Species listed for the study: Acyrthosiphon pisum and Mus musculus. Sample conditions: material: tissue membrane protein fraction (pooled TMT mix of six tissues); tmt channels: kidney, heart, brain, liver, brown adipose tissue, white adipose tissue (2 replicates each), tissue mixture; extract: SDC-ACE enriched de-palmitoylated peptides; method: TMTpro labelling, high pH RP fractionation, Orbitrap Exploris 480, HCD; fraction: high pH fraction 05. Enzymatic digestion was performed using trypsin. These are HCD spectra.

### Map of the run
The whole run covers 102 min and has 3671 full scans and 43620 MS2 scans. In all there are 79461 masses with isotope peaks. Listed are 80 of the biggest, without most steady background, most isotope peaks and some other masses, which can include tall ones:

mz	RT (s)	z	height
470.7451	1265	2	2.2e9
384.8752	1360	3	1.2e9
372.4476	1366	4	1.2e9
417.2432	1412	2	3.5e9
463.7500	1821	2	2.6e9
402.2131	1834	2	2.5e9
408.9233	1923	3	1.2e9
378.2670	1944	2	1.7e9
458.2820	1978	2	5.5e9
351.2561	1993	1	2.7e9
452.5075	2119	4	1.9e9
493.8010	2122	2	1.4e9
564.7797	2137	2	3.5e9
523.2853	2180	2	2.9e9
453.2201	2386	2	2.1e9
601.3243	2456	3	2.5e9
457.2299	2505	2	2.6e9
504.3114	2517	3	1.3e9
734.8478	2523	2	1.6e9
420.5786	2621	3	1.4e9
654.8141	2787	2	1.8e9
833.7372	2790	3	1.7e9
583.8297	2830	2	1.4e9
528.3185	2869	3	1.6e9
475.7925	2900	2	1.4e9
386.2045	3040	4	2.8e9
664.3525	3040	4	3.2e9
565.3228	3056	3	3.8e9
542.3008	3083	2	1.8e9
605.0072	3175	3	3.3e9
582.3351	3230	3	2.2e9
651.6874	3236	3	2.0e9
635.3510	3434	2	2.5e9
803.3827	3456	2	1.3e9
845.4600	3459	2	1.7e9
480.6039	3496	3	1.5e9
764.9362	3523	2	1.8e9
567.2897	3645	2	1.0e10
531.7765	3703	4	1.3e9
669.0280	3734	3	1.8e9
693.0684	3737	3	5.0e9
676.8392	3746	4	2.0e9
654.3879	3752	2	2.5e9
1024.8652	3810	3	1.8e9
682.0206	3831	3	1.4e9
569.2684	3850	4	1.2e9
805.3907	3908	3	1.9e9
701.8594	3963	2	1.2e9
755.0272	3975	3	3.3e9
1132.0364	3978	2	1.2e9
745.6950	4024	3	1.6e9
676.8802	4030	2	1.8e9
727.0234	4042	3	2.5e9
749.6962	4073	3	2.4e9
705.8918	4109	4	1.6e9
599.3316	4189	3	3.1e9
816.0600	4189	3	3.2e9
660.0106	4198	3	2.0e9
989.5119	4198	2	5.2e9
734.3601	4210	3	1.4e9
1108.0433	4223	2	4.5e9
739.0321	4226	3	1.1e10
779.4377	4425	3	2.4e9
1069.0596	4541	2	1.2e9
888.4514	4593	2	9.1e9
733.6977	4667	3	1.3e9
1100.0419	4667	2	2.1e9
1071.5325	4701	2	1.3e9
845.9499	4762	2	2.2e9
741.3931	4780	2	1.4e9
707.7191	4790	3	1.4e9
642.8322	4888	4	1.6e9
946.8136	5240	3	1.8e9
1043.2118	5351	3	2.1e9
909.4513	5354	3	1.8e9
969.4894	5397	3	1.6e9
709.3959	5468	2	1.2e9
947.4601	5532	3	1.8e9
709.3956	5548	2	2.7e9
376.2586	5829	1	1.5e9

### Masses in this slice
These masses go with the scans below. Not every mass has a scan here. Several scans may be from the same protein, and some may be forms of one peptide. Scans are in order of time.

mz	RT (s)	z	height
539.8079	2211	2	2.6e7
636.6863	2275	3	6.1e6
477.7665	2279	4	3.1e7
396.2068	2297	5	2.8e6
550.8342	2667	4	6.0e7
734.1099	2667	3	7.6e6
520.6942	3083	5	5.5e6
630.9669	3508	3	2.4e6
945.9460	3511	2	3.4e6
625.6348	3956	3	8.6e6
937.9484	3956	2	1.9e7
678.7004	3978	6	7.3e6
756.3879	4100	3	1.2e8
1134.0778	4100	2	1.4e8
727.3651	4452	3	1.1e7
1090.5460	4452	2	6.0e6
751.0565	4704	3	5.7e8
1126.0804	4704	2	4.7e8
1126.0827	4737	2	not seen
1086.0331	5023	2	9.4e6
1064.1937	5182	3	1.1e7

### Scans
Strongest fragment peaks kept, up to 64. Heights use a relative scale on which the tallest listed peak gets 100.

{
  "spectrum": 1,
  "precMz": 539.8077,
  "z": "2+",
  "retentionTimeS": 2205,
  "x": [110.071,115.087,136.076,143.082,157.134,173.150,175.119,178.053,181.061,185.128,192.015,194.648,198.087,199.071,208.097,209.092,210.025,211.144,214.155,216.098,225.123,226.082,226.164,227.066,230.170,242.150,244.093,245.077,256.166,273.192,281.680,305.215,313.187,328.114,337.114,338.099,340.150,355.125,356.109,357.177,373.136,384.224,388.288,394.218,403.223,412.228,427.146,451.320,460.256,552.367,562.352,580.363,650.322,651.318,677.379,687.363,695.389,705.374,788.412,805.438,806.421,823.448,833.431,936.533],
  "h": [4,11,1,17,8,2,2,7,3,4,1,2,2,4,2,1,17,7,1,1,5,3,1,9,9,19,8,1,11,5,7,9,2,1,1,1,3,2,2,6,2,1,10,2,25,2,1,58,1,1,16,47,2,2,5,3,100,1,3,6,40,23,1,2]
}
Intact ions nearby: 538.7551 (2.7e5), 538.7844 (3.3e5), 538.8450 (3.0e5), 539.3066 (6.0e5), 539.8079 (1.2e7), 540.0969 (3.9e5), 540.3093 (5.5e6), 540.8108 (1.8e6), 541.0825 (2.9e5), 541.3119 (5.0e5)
Proposed peptide: AALQDEK[+304.2071]
P(correct): 0.95
Other contenders: -
From: Cytochrome P450 4B1 (Cyp4b1, Q64462)
Fragment ions:
ion	m/z
y1	451.32
y2	580.36
y3	695.39
y4	823.45
y4^2	412.23
y5	936.53
b2	143.08
b3	256.17
b4	384.22
y2-H2O	562.35
y3-H2O	677.38
y4-H2O	805.44
y4-NH3	806.42
y4-H2O^2	403.22
y5-NH3^2	460.26
a2	115.09
int. AL-CO	157.13
int. AL	185.13
int. LQ-CO	214.16
int. QD-CO	216.10
int. DE-H2O	227.07
int. LQ	242.15
int. QD	244.09
int. DE	245.08
int. ALQ	313.19
int. QDE-H2O	355.13
int. LQD	357.18
int. QDE	373.14
cleaved tag	305.22

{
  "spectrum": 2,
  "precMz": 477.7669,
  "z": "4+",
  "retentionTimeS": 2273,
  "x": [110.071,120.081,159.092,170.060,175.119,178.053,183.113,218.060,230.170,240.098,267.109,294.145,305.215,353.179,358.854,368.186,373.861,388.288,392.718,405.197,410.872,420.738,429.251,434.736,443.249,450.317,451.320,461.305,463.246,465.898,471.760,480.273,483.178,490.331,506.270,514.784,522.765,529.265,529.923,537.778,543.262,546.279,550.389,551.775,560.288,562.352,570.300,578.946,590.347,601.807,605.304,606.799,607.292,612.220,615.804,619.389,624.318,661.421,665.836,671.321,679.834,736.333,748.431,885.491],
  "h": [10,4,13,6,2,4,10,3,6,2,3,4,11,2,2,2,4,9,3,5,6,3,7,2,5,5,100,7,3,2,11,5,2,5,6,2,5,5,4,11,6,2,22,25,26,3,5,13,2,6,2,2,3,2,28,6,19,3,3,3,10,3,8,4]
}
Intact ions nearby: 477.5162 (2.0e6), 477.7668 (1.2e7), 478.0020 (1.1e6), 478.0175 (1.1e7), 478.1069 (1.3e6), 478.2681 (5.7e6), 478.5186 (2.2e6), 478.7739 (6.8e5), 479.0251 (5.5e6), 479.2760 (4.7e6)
Proposed peptide: WK[+304.2071]EHGC[+57.0215]QQVK[+304.2071]
P(correct): 0.99
Other contenders: -
From: Protein-glutamine gamma-glutamyltransferase 2 (Tgm2, P21981)
Fragment ions:
ion	m/z
y1	451.32
y2	550.39
b2	619.39
b3	748.43
b4	885.49
b4^2	443.25
b5^2	471.76
b6^2	551.78
b6^3	368.19
b7^2	615.80
b7^3	410.87
b8^2	679.83
y3-NH3	661.42
b4-NH3^2	434.74
b5-NH3^2	463.25
b6-NH3^2	543.26
b7-H2O^2	606.80
b7-NH3^2	607.29
b8-NH3^2	671.32
int. GC[+57.0215]	218.06
int. EH	267.11
int. HGC[+57.0215]Q	483.18
int. K[+304.2071]E	562.35
Imm-H	110.07
Imm-W	159.09
cleaved tag	305.22

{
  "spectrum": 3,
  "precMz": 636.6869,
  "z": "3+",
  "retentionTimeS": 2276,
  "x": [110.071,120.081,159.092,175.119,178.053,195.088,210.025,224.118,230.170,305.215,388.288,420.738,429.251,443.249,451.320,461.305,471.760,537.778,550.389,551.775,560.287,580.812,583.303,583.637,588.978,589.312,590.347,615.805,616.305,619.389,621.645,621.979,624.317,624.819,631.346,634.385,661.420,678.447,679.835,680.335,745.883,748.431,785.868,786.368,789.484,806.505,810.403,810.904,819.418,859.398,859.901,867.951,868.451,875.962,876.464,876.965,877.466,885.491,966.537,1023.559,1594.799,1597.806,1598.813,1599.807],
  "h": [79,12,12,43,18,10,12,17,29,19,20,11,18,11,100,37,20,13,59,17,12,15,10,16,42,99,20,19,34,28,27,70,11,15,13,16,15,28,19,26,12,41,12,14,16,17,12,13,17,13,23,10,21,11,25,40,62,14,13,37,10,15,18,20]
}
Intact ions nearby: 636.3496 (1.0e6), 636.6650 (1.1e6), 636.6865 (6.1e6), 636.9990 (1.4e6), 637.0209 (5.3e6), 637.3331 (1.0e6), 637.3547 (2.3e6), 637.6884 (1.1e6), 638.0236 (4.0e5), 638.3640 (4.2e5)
Same neutral mass as scan 2, in a different charge state and at about the same time. Shared peaks include that scan's b4, b4^2, b5^2, b6^2, b7^2, b8^2, y1 and y2.
Proposed peptide: WK[+304.2071]EHGC[+57.0215]QQVK[+304.2071]
P(correct): 0.98
Other contenders: -
From: Protein-glutamine gamma-glutamyltransferase 2 (Tgm2, P21981)
Fragment ions:
ion	m/z
y1	451.32
y2	550.39
y3	678.45
y4	806.51
y5	966.54
y6	1023.56
y7^2	580.81
b2	619.39
b3	748.43
b4	885.49
b4^2	443.25
b5^2	471.76
b6^2	551.78
b7^2	615.81
b8^2	679.84
y3-NH3	661.42
y4-NH3	789.48
Imm-H	110.07
Imm-W	159.09
cleaved tag	305.22
b8^2 iso1	680.34

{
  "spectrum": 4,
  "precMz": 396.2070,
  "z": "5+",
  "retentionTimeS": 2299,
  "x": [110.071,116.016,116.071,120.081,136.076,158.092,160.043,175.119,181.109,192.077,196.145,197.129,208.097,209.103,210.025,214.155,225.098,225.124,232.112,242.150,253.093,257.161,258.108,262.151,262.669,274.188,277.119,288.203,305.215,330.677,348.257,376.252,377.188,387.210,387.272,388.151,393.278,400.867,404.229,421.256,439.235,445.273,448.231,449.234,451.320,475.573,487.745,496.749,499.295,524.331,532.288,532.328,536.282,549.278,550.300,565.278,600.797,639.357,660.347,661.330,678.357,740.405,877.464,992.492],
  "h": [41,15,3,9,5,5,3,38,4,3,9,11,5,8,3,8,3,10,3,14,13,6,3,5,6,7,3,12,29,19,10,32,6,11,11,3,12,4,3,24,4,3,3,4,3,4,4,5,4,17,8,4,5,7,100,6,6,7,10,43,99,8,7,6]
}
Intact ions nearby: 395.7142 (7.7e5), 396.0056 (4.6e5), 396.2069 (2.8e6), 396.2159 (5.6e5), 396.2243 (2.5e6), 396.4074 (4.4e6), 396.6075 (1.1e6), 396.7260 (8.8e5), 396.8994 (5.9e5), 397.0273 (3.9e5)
Proposed peptide: [+304.2071]-AC[+57.0215]QIAHDHTDHVIR
P(correct): 0.99
Other contenders: -
From: Cytochrome P450 4B1 (Cyp4b1, Q64462)
Fragment ions:
ion	m/z
y1	175.12
y2	288.20
y3	387.27
y4	524.33
y4^2	262.67
y5	639.36
y6	740.41
y7	877.46
y7^2	439.24
y8	992.49
y8^2	496.75
y9^2	565.28
y9^3	377.19
y10^2	600.80
y10^3	400.87
b1	376.25
b2	536.28
y1-NH3	158.09
y8-H2O^2	487.75
a1	348.26
Imm-H	110.07
cleaved tag	305.22

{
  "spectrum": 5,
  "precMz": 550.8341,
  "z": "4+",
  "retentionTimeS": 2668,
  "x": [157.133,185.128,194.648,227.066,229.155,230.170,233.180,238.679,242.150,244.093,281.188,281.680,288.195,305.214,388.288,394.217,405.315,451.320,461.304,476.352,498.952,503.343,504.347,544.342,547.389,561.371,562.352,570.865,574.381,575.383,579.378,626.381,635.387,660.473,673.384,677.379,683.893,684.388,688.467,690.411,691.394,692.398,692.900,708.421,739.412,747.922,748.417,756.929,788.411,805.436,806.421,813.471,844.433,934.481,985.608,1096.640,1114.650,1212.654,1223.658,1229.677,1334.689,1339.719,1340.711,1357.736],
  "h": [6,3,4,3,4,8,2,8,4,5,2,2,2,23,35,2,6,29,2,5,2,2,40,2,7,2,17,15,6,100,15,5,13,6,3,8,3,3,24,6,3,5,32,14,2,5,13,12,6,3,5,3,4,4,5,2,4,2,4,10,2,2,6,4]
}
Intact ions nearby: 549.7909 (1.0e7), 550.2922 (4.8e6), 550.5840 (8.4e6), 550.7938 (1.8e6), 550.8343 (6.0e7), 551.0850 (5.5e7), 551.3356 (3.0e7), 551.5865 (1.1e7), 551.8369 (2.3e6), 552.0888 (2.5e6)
Proposed peptide: K[+304.2071]AALQDEK[+304.2071]EQK[+304.2071]
P(correct): 0.99
Other contenders: -
From: Cytochrome P450 4B1 (Cyp4b1, Q64462)
Fragment ions:
ion	m/z
y1	451.32
y2	579.38
y3	708.42
y4^2	570.87
y5^2	635.39
y6^2	692.90
y7^2	756.93
y8^2	813.47
b2	504.35
b3	575.38
b3^2	288.20
b4	688.47
y2-H2O	561.37
y2-NH3	562.35
y2-NH3^2	281.68
y3-H2O	690.41
y3-NH3	691.39
y5-H2O^2	626.38
y6-H2O^2	683.89
y6-NH3^2	684.39
y7-H2O^2	747.92
y7-NH3^2	748.42
a1	405.32
a2	476.35
a3	547.39
a4	660.47
int. AL-CO	157.13
int. AL	185.13
int. LQ	242.15
int. QD	244.09
int. DEK[+304.2071]	677.38
int. QDEK[+304.2071]	805.44
int. DEK[+304.2071]E	806.42
cleaved tag	305.21

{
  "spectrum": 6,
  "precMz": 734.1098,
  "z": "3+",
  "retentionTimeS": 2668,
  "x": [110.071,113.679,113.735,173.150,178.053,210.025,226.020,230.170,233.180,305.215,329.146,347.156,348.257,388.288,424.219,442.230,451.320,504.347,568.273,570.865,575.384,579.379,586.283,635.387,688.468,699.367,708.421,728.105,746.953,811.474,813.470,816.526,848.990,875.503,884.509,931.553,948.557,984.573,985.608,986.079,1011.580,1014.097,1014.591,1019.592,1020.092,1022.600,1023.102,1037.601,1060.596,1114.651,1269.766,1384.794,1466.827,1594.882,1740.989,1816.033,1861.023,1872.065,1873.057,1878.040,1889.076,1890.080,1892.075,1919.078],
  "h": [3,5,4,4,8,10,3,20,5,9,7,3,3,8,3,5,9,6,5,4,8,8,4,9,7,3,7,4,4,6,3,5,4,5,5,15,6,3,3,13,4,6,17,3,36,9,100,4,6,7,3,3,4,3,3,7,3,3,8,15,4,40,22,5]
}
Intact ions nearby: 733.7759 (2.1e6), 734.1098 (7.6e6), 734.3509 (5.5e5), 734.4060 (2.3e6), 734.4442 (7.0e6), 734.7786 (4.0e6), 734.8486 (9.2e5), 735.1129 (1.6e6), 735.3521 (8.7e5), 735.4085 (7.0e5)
Same neutral mass as scan 5, in a different charge state and at about the same time. Shared peaks include that scan's b3, b4, y1, y2, y3, y4^2, y5^2 and y8^2.
Proposed peptide: K[+304.2071]AALQDEK[+304.2071]EQK[+304.2071]
P(correct): 0.80
Other contenders: [+304.2071]-KAALQDEK[+304.2071]EQK[+304.2071] (confidence 0.15)
The doubt is over which residue is modified.
From: Cytochrome P450 4B1 (Cyp4b1, Q64462)
Fragment ions (first sequence):
ion	m/z
y1	451.32
y2	579.38
y3	708.42
y4^2	570.87
y5	1269.77
y5^2	635.39
y6	1384.79
y8^2	813.47
y9^2	848.99
y10^2	884.51
b2	504.35
b3	575.38
b4	688.47
b5	816.53
b6	931.55
b7	1060.60
b8^2	746.95
b9^2	811.47
b10^2	875.50
prec-H2O^3	728.11
cleaved tag	305.22

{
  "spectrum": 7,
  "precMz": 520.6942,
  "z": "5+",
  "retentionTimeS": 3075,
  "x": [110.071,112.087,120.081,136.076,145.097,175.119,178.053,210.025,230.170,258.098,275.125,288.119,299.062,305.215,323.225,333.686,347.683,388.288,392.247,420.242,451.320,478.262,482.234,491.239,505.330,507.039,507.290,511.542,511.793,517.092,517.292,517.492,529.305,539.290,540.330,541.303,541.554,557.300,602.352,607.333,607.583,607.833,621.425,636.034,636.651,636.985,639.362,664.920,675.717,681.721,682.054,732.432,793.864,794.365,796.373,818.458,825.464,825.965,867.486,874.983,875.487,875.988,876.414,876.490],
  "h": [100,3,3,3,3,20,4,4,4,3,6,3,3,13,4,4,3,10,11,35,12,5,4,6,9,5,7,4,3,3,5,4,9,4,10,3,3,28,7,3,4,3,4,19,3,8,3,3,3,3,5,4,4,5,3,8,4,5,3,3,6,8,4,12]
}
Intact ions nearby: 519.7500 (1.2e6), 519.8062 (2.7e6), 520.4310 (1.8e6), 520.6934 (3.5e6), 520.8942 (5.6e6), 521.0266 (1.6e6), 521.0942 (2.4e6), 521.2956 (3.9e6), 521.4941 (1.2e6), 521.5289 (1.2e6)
Proposed peptide: [+304.2071]-DHHTADLC[+57.0215]QEK[+304.2071]LVLRR
P(correct): 0.90
Other contenders: -
From: Protein-glutamine gamma-glutamyltransferase 2 (Tgm2, P21981)
Fragment ions:
ion	m/z
y1	175.12
y10^3	540.33
y12^3	602.35
y13^3	636.03
y14^3	681.72
b1	420.24
b2	557.30
b3^2	347.68
b6^2	491.24
y8-NH3^2	664.92
b2-H2O	539.29
b6-H2O^2	482.23
a1	392.25
a2	529.31
prec-H2O^5	517.09
prec-NH3^5	517.29
int. HH	275.13
int. TAD	288.12
Imm-H	110.07
Imm-R-NH3	112.09
cleaved tag	305.22
prec-NH3^5 iso1	517.49
y14^3 iso1	682.05

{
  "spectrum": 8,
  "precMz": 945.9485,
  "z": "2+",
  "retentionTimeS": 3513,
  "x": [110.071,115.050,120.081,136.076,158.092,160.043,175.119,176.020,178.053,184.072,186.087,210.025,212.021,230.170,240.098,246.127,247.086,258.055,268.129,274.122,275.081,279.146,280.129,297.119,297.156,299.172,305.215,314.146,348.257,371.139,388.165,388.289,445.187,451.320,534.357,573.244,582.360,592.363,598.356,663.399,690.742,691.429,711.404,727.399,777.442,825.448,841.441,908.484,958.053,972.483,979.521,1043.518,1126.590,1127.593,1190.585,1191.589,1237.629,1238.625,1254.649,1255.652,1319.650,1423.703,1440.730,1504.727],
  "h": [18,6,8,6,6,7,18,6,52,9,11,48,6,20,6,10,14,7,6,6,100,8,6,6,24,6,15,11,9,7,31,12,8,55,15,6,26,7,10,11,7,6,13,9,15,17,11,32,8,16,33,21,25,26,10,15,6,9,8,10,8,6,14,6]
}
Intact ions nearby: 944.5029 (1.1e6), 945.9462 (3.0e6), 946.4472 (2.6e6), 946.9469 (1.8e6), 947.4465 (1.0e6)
Proposed peptide: NC[+57.0215]IGQQFAM[+15.9949]NEMK[+304.2071]
P(correct): 0.90
Other contenders: NC[+57.0215]IGQQFAMNEM[+15.9949]K[+304.2071] (confidence 0.10)
The doubt is over which residue is modified.
From: Cytochrome P450 4B1 (Cyp4b1, Q64462)
Fragment ions (first sequence):
ion	m/z
y1	451.32
y2	582.36
y3	711.40
y4	825.45
y5	972.48
y6	1043.52
y7	1190.59
b2	275.08
b3	388.17
b4	445.19
b5	573.24
y5-CH4SO	908.48
y6-CH4SO	979.52
y7-CH4SO	1126.59
y8-CH4SO	1254.65
b2-NH3	258.06
b3-NH3	371.14
a2	247.09
int. IGQ	299.17
int. GQQ	314.15
Imm-F	120.08
cleaved tag	305.22
y7-CH4SO iso1	1127.59
y8-CH4SO iso1	1255.65

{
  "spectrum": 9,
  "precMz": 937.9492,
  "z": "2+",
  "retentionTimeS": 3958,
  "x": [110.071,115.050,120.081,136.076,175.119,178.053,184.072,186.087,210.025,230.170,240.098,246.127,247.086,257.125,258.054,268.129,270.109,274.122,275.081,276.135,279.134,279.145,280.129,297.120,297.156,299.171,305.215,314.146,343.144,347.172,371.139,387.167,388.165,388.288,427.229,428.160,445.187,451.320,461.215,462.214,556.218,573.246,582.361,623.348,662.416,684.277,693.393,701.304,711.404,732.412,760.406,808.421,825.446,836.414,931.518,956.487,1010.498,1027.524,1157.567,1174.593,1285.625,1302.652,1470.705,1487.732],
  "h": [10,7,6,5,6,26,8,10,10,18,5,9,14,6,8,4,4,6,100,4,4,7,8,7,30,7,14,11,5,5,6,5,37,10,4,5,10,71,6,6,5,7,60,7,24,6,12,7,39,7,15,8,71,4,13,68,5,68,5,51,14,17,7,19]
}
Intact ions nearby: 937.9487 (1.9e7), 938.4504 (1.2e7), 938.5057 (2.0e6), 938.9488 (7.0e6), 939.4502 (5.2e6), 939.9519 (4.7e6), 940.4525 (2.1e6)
Compared with scan 8, this peptide measures about 16.00 Da lighter. Recurring here: scan 8's b2, b3, b4, b5, y1, y2, y3 and y4. Shifted by that mass: that scan's y5 to 956.49, y6 to 1027.52, y7 to 1174.59.
Proposed peptide: NC[+57.0215]IGQQFAMNEMK[+304.2071]
P(correct): 0.99
Other contenders: -
From: Cytochrome P450 4B1 (Cyp4b1, Q64462)
Fragment ions:
ion	m/z
y1	451.32
y2	582.36
y3	711.40
y4	825.45
y5	956.49
y6	1027.52
y7	1174.59
y8	1302.65
y10	1487.73
b2	275.08
b3	388.17
b4	445.19
b5	573.25
b6	701.30
y3-H2O	693.39
y4-NH3	808.42
y6-NH3	1010.50
y7-NH3	1157.57
y8-NH3	1285.63
y10-NH3	1470.71
b2-NH3	258.05
b3-NH3	371.14
b4-NH3	428.16
b5-NH3	556.22
b6-NH3	684.28
a2	247.09
int. GQ	186.09
int. C[+57.0215]I-CO	246.13
int. QQ	257.13
int. C[+57.0215]I	274.12
int. QF	276.14
int. IGQ	299.17
int. GQQ	314.15
int. QFA	347.17
int. IGQQ	427.23
int. GQQF	461.22
Imm-F	120.08
cleaved tag	305.22

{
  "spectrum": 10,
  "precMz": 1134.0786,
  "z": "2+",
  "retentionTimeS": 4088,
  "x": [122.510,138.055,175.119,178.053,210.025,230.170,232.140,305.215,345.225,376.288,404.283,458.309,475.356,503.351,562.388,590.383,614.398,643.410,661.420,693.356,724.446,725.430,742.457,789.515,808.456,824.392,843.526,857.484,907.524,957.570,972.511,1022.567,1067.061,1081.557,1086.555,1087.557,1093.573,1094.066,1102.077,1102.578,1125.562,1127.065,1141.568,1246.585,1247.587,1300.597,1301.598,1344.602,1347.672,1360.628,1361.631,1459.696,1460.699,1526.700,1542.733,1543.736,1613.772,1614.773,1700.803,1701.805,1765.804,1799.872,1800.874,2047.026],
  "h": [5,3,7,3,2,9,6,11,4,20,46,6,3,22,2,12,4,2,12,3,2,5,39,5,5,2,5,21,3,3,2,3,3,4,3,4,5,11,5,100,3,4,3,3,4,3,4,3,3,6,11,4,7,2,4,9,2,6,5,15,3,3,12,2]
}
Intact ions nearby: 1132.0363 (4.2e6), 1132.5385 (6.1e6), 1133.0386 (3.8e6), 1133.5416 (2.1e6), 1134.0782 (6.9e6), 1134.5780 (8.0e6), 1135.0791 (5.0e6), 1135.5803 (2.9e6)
Proposed peptide: [+304.2071]-VVSAM[+15.9949]VNC[+57.0215]NDDQGVLLGR
P(correct): 0.99
Other contenders: -
From: Protein-glutamine gamma-glutamyltransferase 2 (Tgm2, P21981)
Fragment ions:
ion	m/z
y1	175.12
y2	232.14
y3	345.23
y4	458.31
y6	614.40
y7	742.46
y8	857.48
y9	972.51
y10	1086.56
y11	1246.59
y12	1360.63
y13	1459.70
b1	404.28
b2	503.35
b3	590.38
b4	661.42
b5	808.46
b6	907.52
y7-NH3	725.43
y14-CH4SO	1542.73
y15-CH4SO	1613.77
y16-CH4SO	1700.80
y17-CH4SO	1799.87
b4-H2O	643.41
b6-CH4SO	843.53
b7-CH4SO	957.57
a1	376.29
a2	475.36
a3	562.39
prec-CH4SO^2	1102.08
prec-NH3^2	1125.56
cleaved tag	305.22
y10 iso1	1087.56
y11 iso1	1247.59
y13 iso1	1460.70

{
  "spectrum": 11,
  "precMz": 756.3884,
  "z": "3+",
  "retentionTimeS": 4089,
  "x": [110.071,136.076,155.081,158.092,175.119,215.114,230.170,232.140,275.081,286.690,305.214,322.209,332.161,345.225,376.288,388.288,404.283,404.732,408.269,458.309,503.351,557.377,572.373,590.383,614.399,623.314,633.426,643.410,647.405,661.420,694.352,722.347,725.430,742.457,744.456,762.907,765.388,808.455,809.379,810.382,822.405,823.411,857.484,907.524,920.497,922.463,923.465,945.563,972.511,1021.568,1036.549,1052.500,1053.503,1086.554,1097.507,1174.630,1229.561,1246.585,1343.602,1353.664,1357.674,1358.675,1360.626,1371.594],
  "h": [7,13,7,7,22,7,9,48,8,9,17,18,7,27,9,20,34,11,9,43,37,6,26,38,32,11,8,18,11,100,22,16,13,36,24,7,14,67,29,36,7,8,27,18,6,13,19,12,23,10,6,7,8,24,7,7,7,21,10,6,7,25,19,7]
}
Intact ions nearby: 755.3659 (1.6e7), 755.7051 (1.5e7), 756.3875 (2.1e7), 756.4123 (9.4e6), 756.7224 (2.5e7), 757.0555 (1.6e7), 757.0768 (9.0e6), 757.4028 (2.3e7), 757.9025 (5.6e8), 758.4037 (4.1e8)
Same neutral mass as scan 10, in a different charge state and at about the same time. Shared peaks include scan 10's y4, y6, y7, y8, y9, y10, y11 and y12.
Proposed peptide: [+304.2071]-VVSAM[+15.9949]VNC[+57.0215]NDDQGVLLGR
P(correct): 0.99
Other contenders: -
From: Protein-glutamine gamma-glutamyltransferase 2 (Tgm2, P21981)
Fragment ions:
ion	m/z
y1	175.12
y2	232.14
y3	345.23
y4	458.31
y5	557.38
y6	614.40
y7	742.46
y8	857.48
y9	972.51
y10	1086.55
y11	1246.59
y12	1360.63
b1	404.28
b2	503.35
b3	590.38
b4	661.42
b5	808.46
b6	907.52
b7	1021.57
y1-NH3	158.09
y2-NH3	215.11
y7-NH3	725.43
y11-NH3	1229.56
y12-NH3	1343.60
b3-H2O	572.37
b4-H2O	643.41
b5-CH4SO	744.46
a1	376.29
a4	633.43
int. NC[+57.0215]	275.08
cleaved tag	305.21

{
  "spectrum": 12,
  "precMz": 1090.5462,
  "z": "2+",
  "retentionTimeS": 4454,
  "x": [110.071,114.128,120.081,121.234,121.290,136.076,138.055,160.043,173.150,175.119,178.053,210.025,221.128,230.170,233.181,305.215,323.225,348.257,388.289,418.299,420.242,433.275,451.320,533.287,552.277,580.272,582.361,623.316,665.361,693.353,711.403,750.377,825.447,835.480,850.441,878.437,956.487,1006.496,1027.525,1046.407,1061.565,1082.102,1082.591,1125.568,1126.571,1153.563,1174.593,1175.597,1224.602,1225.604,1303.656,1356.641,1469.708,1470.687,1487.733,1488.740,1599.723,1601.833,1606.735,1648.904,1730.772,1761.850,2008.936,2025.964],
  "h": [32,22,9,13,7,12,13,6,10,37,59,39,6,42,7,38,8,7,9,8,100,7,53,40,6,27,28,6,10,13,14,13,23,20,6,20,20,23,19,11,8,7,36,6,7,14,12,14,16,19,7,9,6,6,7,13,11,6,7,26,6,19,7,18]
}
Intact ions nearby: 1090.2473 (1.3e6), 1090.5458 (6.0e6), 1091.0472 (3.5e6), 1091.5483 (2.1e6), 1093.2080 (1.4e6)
Relative to scan 9, the neutral mass is about 305.19 Da heavier. Shared peaks include that scan's y1, y2, y3, y4, y5, y6, y7 and y10. Moved by the same mass: scan 9's b2 to 580.27, b3 to 693.35, b4 to 750.38, b5 to 878.44, b6 to 1006.50.
Proposed peptide: [+304.2071]-N[+0.9840]C[+57.0215]IGQQFAMNEMK[+304.2071]
P(correct): 0.99
Other contenders: -
From: Cytochrome P450 4B1 (Cyp4b1, Q64462)
Fragment ions:
ion	m/z
y1	451.32
y2	582.36
y3	711.40
y4	825.45
y5	956.49
y6	1027.53
y7	1174.59
y10	1487.73
b1	420.24
b2	580.27
b3	693.35
b4	750.38
b5	878.44
b6	1006.50
b7	1153.56
b8	1224.60
a2	552.28
a3	665.36
a5	850.44
a7	1125.57
Imm-F	120.08
cleaved tag	305.22
a7 iso1	1126.57
y7 iso1	1175.60
b8 iso1	1225.60

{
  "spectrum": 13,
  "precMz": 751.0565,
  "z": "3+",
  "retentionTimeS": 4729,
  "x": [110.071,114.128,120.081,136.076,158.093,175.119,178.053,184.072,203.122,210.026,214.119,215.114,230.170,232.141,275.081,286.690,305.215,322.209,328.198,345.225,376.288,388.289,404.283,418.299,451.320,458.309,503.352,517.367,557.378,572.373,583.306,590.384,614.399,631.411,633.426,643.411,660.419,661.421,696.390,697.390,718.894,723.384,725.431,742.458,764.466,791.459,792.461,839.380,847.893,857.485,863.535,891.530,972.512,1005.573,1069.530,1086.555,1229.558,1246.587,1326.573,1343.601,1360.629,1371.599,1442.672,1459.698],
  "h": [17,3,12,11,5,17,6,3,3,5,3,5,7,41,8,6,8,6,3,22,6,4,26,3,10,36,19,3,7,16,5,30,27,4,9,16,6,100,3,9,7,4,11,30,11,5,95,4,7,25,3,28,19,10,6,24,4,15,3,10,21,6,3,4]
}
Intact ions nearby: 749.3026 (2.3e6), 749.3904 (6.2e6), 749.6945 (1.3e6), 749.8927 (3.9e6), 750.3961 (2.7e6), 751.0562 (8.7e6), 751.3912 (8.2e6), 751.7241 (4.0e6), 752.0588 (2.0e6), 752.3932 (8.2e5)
Relative to scan 10, this peptide measures about 15.99 Da lighter. The peaks in common include scan 10's y6, y7, y8, y9, y10, y11, y12 and y13. Moved by the same mass: scan 10's b5 to 792.46, b6 to 891.53.
Proposed peptide: [+304.2071]-VVSAMVNC[+57.0215]NDDQGVLLGR
P(correct): 0.99
Other contenders: -
From: Protein-glutamine gamma-glutamyltransferase 2 (Tgm2, P21981)
Fragment ions:
ion	m/z
y1	175.12
y2	232.14
y3	345.23
y4	458.31
y5	557.38
y6	614.40
y7	742.46
y8	857.49
y9	972.51
y10	1086.56
y11	1246.59
y12	1360.63
y13	1459.70
b1	404.28
b2	503.35
b3	590.38
b4	661.42
b5	792.46
b6	891.53
b7	1005.57
y1-NH3	158.09
y2-NH3	215.11
y3-NH3	328.20
y7-NH3	725.43
y10-NH3	1069.53
y11-NH3	1229.56
y12-NH3	1343.60
y13-NH3	1442.67
b3-H2O	572.37
b4-H2O	643.41
a1	376.29
a4	633.43
a5	764.47
a6	863.54
int. VN	214.12
int. NC[+57.0215]	275.08
cleaved tag	305.22

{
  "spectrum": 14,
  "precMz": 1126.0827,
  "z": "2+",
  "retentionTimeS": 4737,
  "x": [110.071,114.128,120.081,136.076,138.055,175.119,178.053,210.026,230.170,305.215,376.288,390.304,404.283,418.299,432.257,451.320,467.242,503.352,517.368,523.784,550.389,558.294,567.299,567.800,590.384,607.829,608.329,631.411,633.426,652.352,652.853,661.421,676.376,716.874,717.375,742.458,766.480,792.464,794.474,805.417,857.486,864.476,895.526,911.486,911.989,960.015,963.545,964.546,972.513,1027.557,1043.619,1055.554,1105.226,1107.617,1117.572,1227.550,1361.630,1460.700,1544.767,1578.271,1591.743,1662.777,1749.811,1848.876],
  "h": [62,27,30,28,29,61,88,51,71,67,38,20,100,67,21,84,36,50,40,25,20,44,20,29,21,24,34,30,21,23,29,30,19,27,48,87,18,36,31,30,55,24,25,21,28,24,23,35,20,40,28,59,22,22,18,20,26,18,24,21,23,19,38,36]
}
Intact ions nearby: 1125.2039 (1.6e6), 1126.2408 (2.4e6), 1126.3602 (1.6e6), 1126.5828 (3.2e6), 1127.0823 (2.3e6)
Same neutral mass as scan 13, at another charge and at about the same time. Shared peaks include that scan's b2, b3, b4, b5, y1, y7, y8 and y9.
Proposed peptide: [+304.2071]-VVSAMVNC[+57.0215]NDDQGVLLGR
P(correct): 0.99
Other contenders: -
From: Protein-glutamine gamma-glutamyltransferase 2 (Tgm2, P21981)
Fragment ions:
ion	m/z
y1	175.12
y7	742.46
y8	857.49
y9	972.51
b1	404.28
b2	503.35
b3	590.38
b4	661.42
b5	792.46
a1	376.29
a4	633.43
prec-NH3^2	1117.57
cleaved tag	305.22

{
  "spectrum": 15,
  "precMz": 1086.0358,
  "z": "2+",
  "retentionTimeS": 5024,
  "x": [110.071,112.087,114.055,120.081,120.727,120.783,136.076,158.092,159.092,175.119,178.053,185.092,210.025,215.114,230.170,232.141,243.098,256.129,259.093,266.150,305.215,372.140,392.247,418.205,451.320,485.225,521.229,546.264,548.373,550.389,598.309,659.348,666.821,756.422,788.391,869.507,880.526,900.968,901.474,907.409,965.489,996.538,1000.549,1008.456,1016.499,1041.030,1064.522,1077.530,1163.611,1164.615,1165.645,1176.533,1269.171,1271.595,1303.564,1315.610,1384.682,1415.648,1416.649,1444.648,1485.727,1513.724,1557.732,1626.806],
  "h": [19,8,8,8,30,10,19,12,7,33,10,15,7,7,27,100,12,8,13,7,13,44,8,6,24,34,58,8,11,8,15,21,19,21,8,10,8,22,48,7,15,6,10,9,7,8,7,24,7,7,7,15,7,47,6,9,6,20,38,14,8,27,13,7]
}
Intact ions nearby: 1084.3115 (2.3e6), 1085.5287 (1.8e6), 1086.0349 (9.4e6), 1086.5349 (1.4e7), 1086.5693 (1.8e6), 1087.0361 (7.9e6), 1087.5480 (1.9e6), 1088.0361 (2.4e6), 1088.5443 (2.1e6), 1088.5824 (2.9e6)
Proposed peptide: [+42.0106]-AEELLLERC[+57.0215]DLEIQANGR
P(correct): 0.90
Other contenders: -
From: Protein-glutamine gamma-glutamyltransferase 2 (Tgm2, P21981)
Fragment ions:
ion	m/z
y1	175.12
y2	232.14
b1	114.06
b2	243.10
b3	372.14
b4	485.23
b5	598.31
b8	996.54
b10	1271.60
b11	1384.68
b12	1513.72
b13	1626.81
y1-NH3	158.09
y2-NH3	215.11
a12	1485.73
prec-NH3^2	1077.53
Imm-R-NH3	112.09

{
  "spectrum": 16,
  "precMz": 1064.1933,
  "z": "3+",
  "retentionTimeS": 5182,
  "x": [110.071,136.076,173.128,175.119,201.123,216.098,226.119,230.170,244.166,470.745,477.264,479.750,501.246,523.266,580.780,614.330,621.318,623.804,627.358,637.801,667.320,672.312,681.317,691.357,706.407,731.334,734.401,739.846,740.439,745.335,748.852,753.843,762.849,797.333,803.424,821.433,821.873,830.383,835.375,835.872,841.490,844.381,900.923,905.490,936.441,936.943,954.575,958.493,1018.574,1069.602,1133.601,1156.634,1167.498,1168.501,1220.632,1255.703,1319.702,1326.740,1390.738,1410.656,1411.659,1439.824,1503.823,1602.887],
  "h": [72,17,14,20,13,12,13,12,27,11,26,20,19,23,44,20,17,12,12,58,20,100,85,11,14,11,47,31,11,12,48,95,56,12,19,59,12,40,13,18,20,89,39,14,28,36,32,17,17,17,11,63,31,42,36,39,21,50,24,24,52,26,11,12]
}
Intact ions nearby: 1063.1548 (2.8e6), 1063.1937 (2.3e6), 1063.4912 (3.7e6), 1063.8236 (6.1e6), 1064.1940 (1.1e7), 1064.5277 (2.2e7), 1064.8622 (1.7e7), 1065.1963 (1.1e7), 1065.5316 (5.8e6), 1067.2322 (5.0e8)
Proposed peptide: [+304.2071]-GDSGLSHSDNSYYLAVSDLTLLM[+15.9949]QQR
P(correct): 0.99
Other contenders: -
From: Cytochrome P450 4B1 (Cyp4b1, Q64462)
Fragment ions:
ion	m/z
y1	175.12
y5	691.36
y7	905.49
y8	1018.57
y9	1133.60
y10	1220.63
y11	1319.70
y12	1390.74
y13	1503.82
b2	477.26
b4	621.32
b5	734.40
b6	821.43
b7	958.49
b7^2	479.75
b8^2	523.27
b9^2	580.78
b10^2	637.80
b11^2	681.32
b12^2	762.85
b13^2	844.38
b14^2	900.92
b15^2	936.44
y5-CH4SO	627.36
y6-CH4SO	740.44
y7-CH4SO	841.49
y8-CH4SO	954.58
y9-CH4SO	1069.60
y10-CH4SO	1156.63
y11-CH4SO	1255.70
y12-CH4SO	1326.74
y13-CH4SO	1439.82
y14-CH4SO	1602.89
b6-H2O	803.42
b7-H2O^2	470.75
b11-H2O^2	672.31
b12-H2O^2	753.84
b13-H2O^2	835.38
b13-NH3^2	835.87
a5	706.41
int. LS-CO	173.13
int. LS	201.12
Imm-H	110.07
Imm-Y	136.08
b15^2 iso1	936.94

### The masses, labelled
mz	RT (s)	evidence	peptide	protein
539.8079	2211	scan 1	AALQDEK[+304.2071]	Cyp4b1
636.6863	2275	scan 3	WK[+304.2071]EHGC[+57.0215]QQVK[+304.2071]	Tgm2
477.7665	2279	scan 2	WK[+304.2071]EHGC[+57.0215]QQVK[+304.2071]	Tgm2
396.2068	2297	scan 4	[+304.2071]-AC[+57.0215]QIAHDHTDHVIR	Cyp4b1
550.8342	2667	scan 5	K[+304.2071]AALQDEK[+304.2071]EQK[+304.2071]	Cyp4b1
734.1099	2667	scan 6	K[+304.2071]AALQDEK[+304.2071]EQK[+304.2071] (site uncertain)	Cyp4b1
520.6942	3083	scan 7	[+304.2071]-DHHTADLC[+57.0215]QEK[+304.2071]LVLRR	Tgm2
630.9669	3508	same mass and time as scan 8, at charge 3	NC[+57.0215]IGQQFAM[+15.9949]NEMK[+304.2071] (site uncertain)	Cyp4b1
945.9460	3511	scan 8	NC[+57.0215]IGQQFAM[+15.9949]NEMK[+304.2071] (site uncertain)	Cyp4b1
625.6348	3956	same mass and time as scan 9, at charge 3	NC[+57.0215]IGQQFAMNEMK[+304.2071]	Cyp4b1
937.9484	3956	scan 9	NC[+57.0215]IGQQFAMNEMK[+304.2071]	Cyp4b1
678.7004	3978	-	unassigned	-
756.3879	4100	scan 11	[+304.2071]-VVSAM[+15.9949]VNC[+57.0215]NDDQGVLLGR	Tgm2
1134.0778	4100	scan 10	[+304.2071]-VVSAM[+15.9949]VNC[+57.0215]NDDQGVLLGR	Tgm2
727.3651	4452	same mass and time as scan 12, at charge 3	[+304.2071]-N[+0.9840]C[+57.0215]IGQQFAMNEMK[+304.2071]	Cyp4b1
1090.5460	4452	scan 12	[+304.2071]-N[+0.9840]C[+57.0215]IGQQFAMNEMK[+304.2071]	Cyp4b1
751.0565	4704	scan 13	[+304.2071]-VVSAMVNC[+57.0215]NDDQGVLLGR	Tgm2
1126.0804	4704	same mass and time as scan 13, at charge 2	[+304.2071]-VVSAMVNC[+57.0215]NDDQGVLLGR	Tgm2
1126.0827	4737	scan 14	[+304.2071]-VVSAMVNC[+57.0215]NDDQGVLLGR	Tgm2
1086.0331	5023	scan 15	[+42.0106]-AEELLLERC[+57.0215]DLEIQANGR	Tgm2
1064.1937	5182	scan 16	[+304.2071]-GDSGLSHSDNSYYLAVSDLTLLM[+15.9949]QQR	Cyp4b1

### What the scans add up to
- Scans 1, 4, 5, 6, 8, 9, 12 and 16: 5 peptides of Cytochrome P450 4B1 (Cyp4b1, Q64462). These scans cover residues 200-225, 249-262, 265-275 and 452-464 of its 511 residues.
- Scans 2, 3, 7, 10, 11, 13, 14 and 15: 4 peptides of Protein-glutamine gamma-glutamyltransferase 2 (Tgm2, P21981). These scans cover residues 2-35, 223-240 and 264-273 of its 686 residues.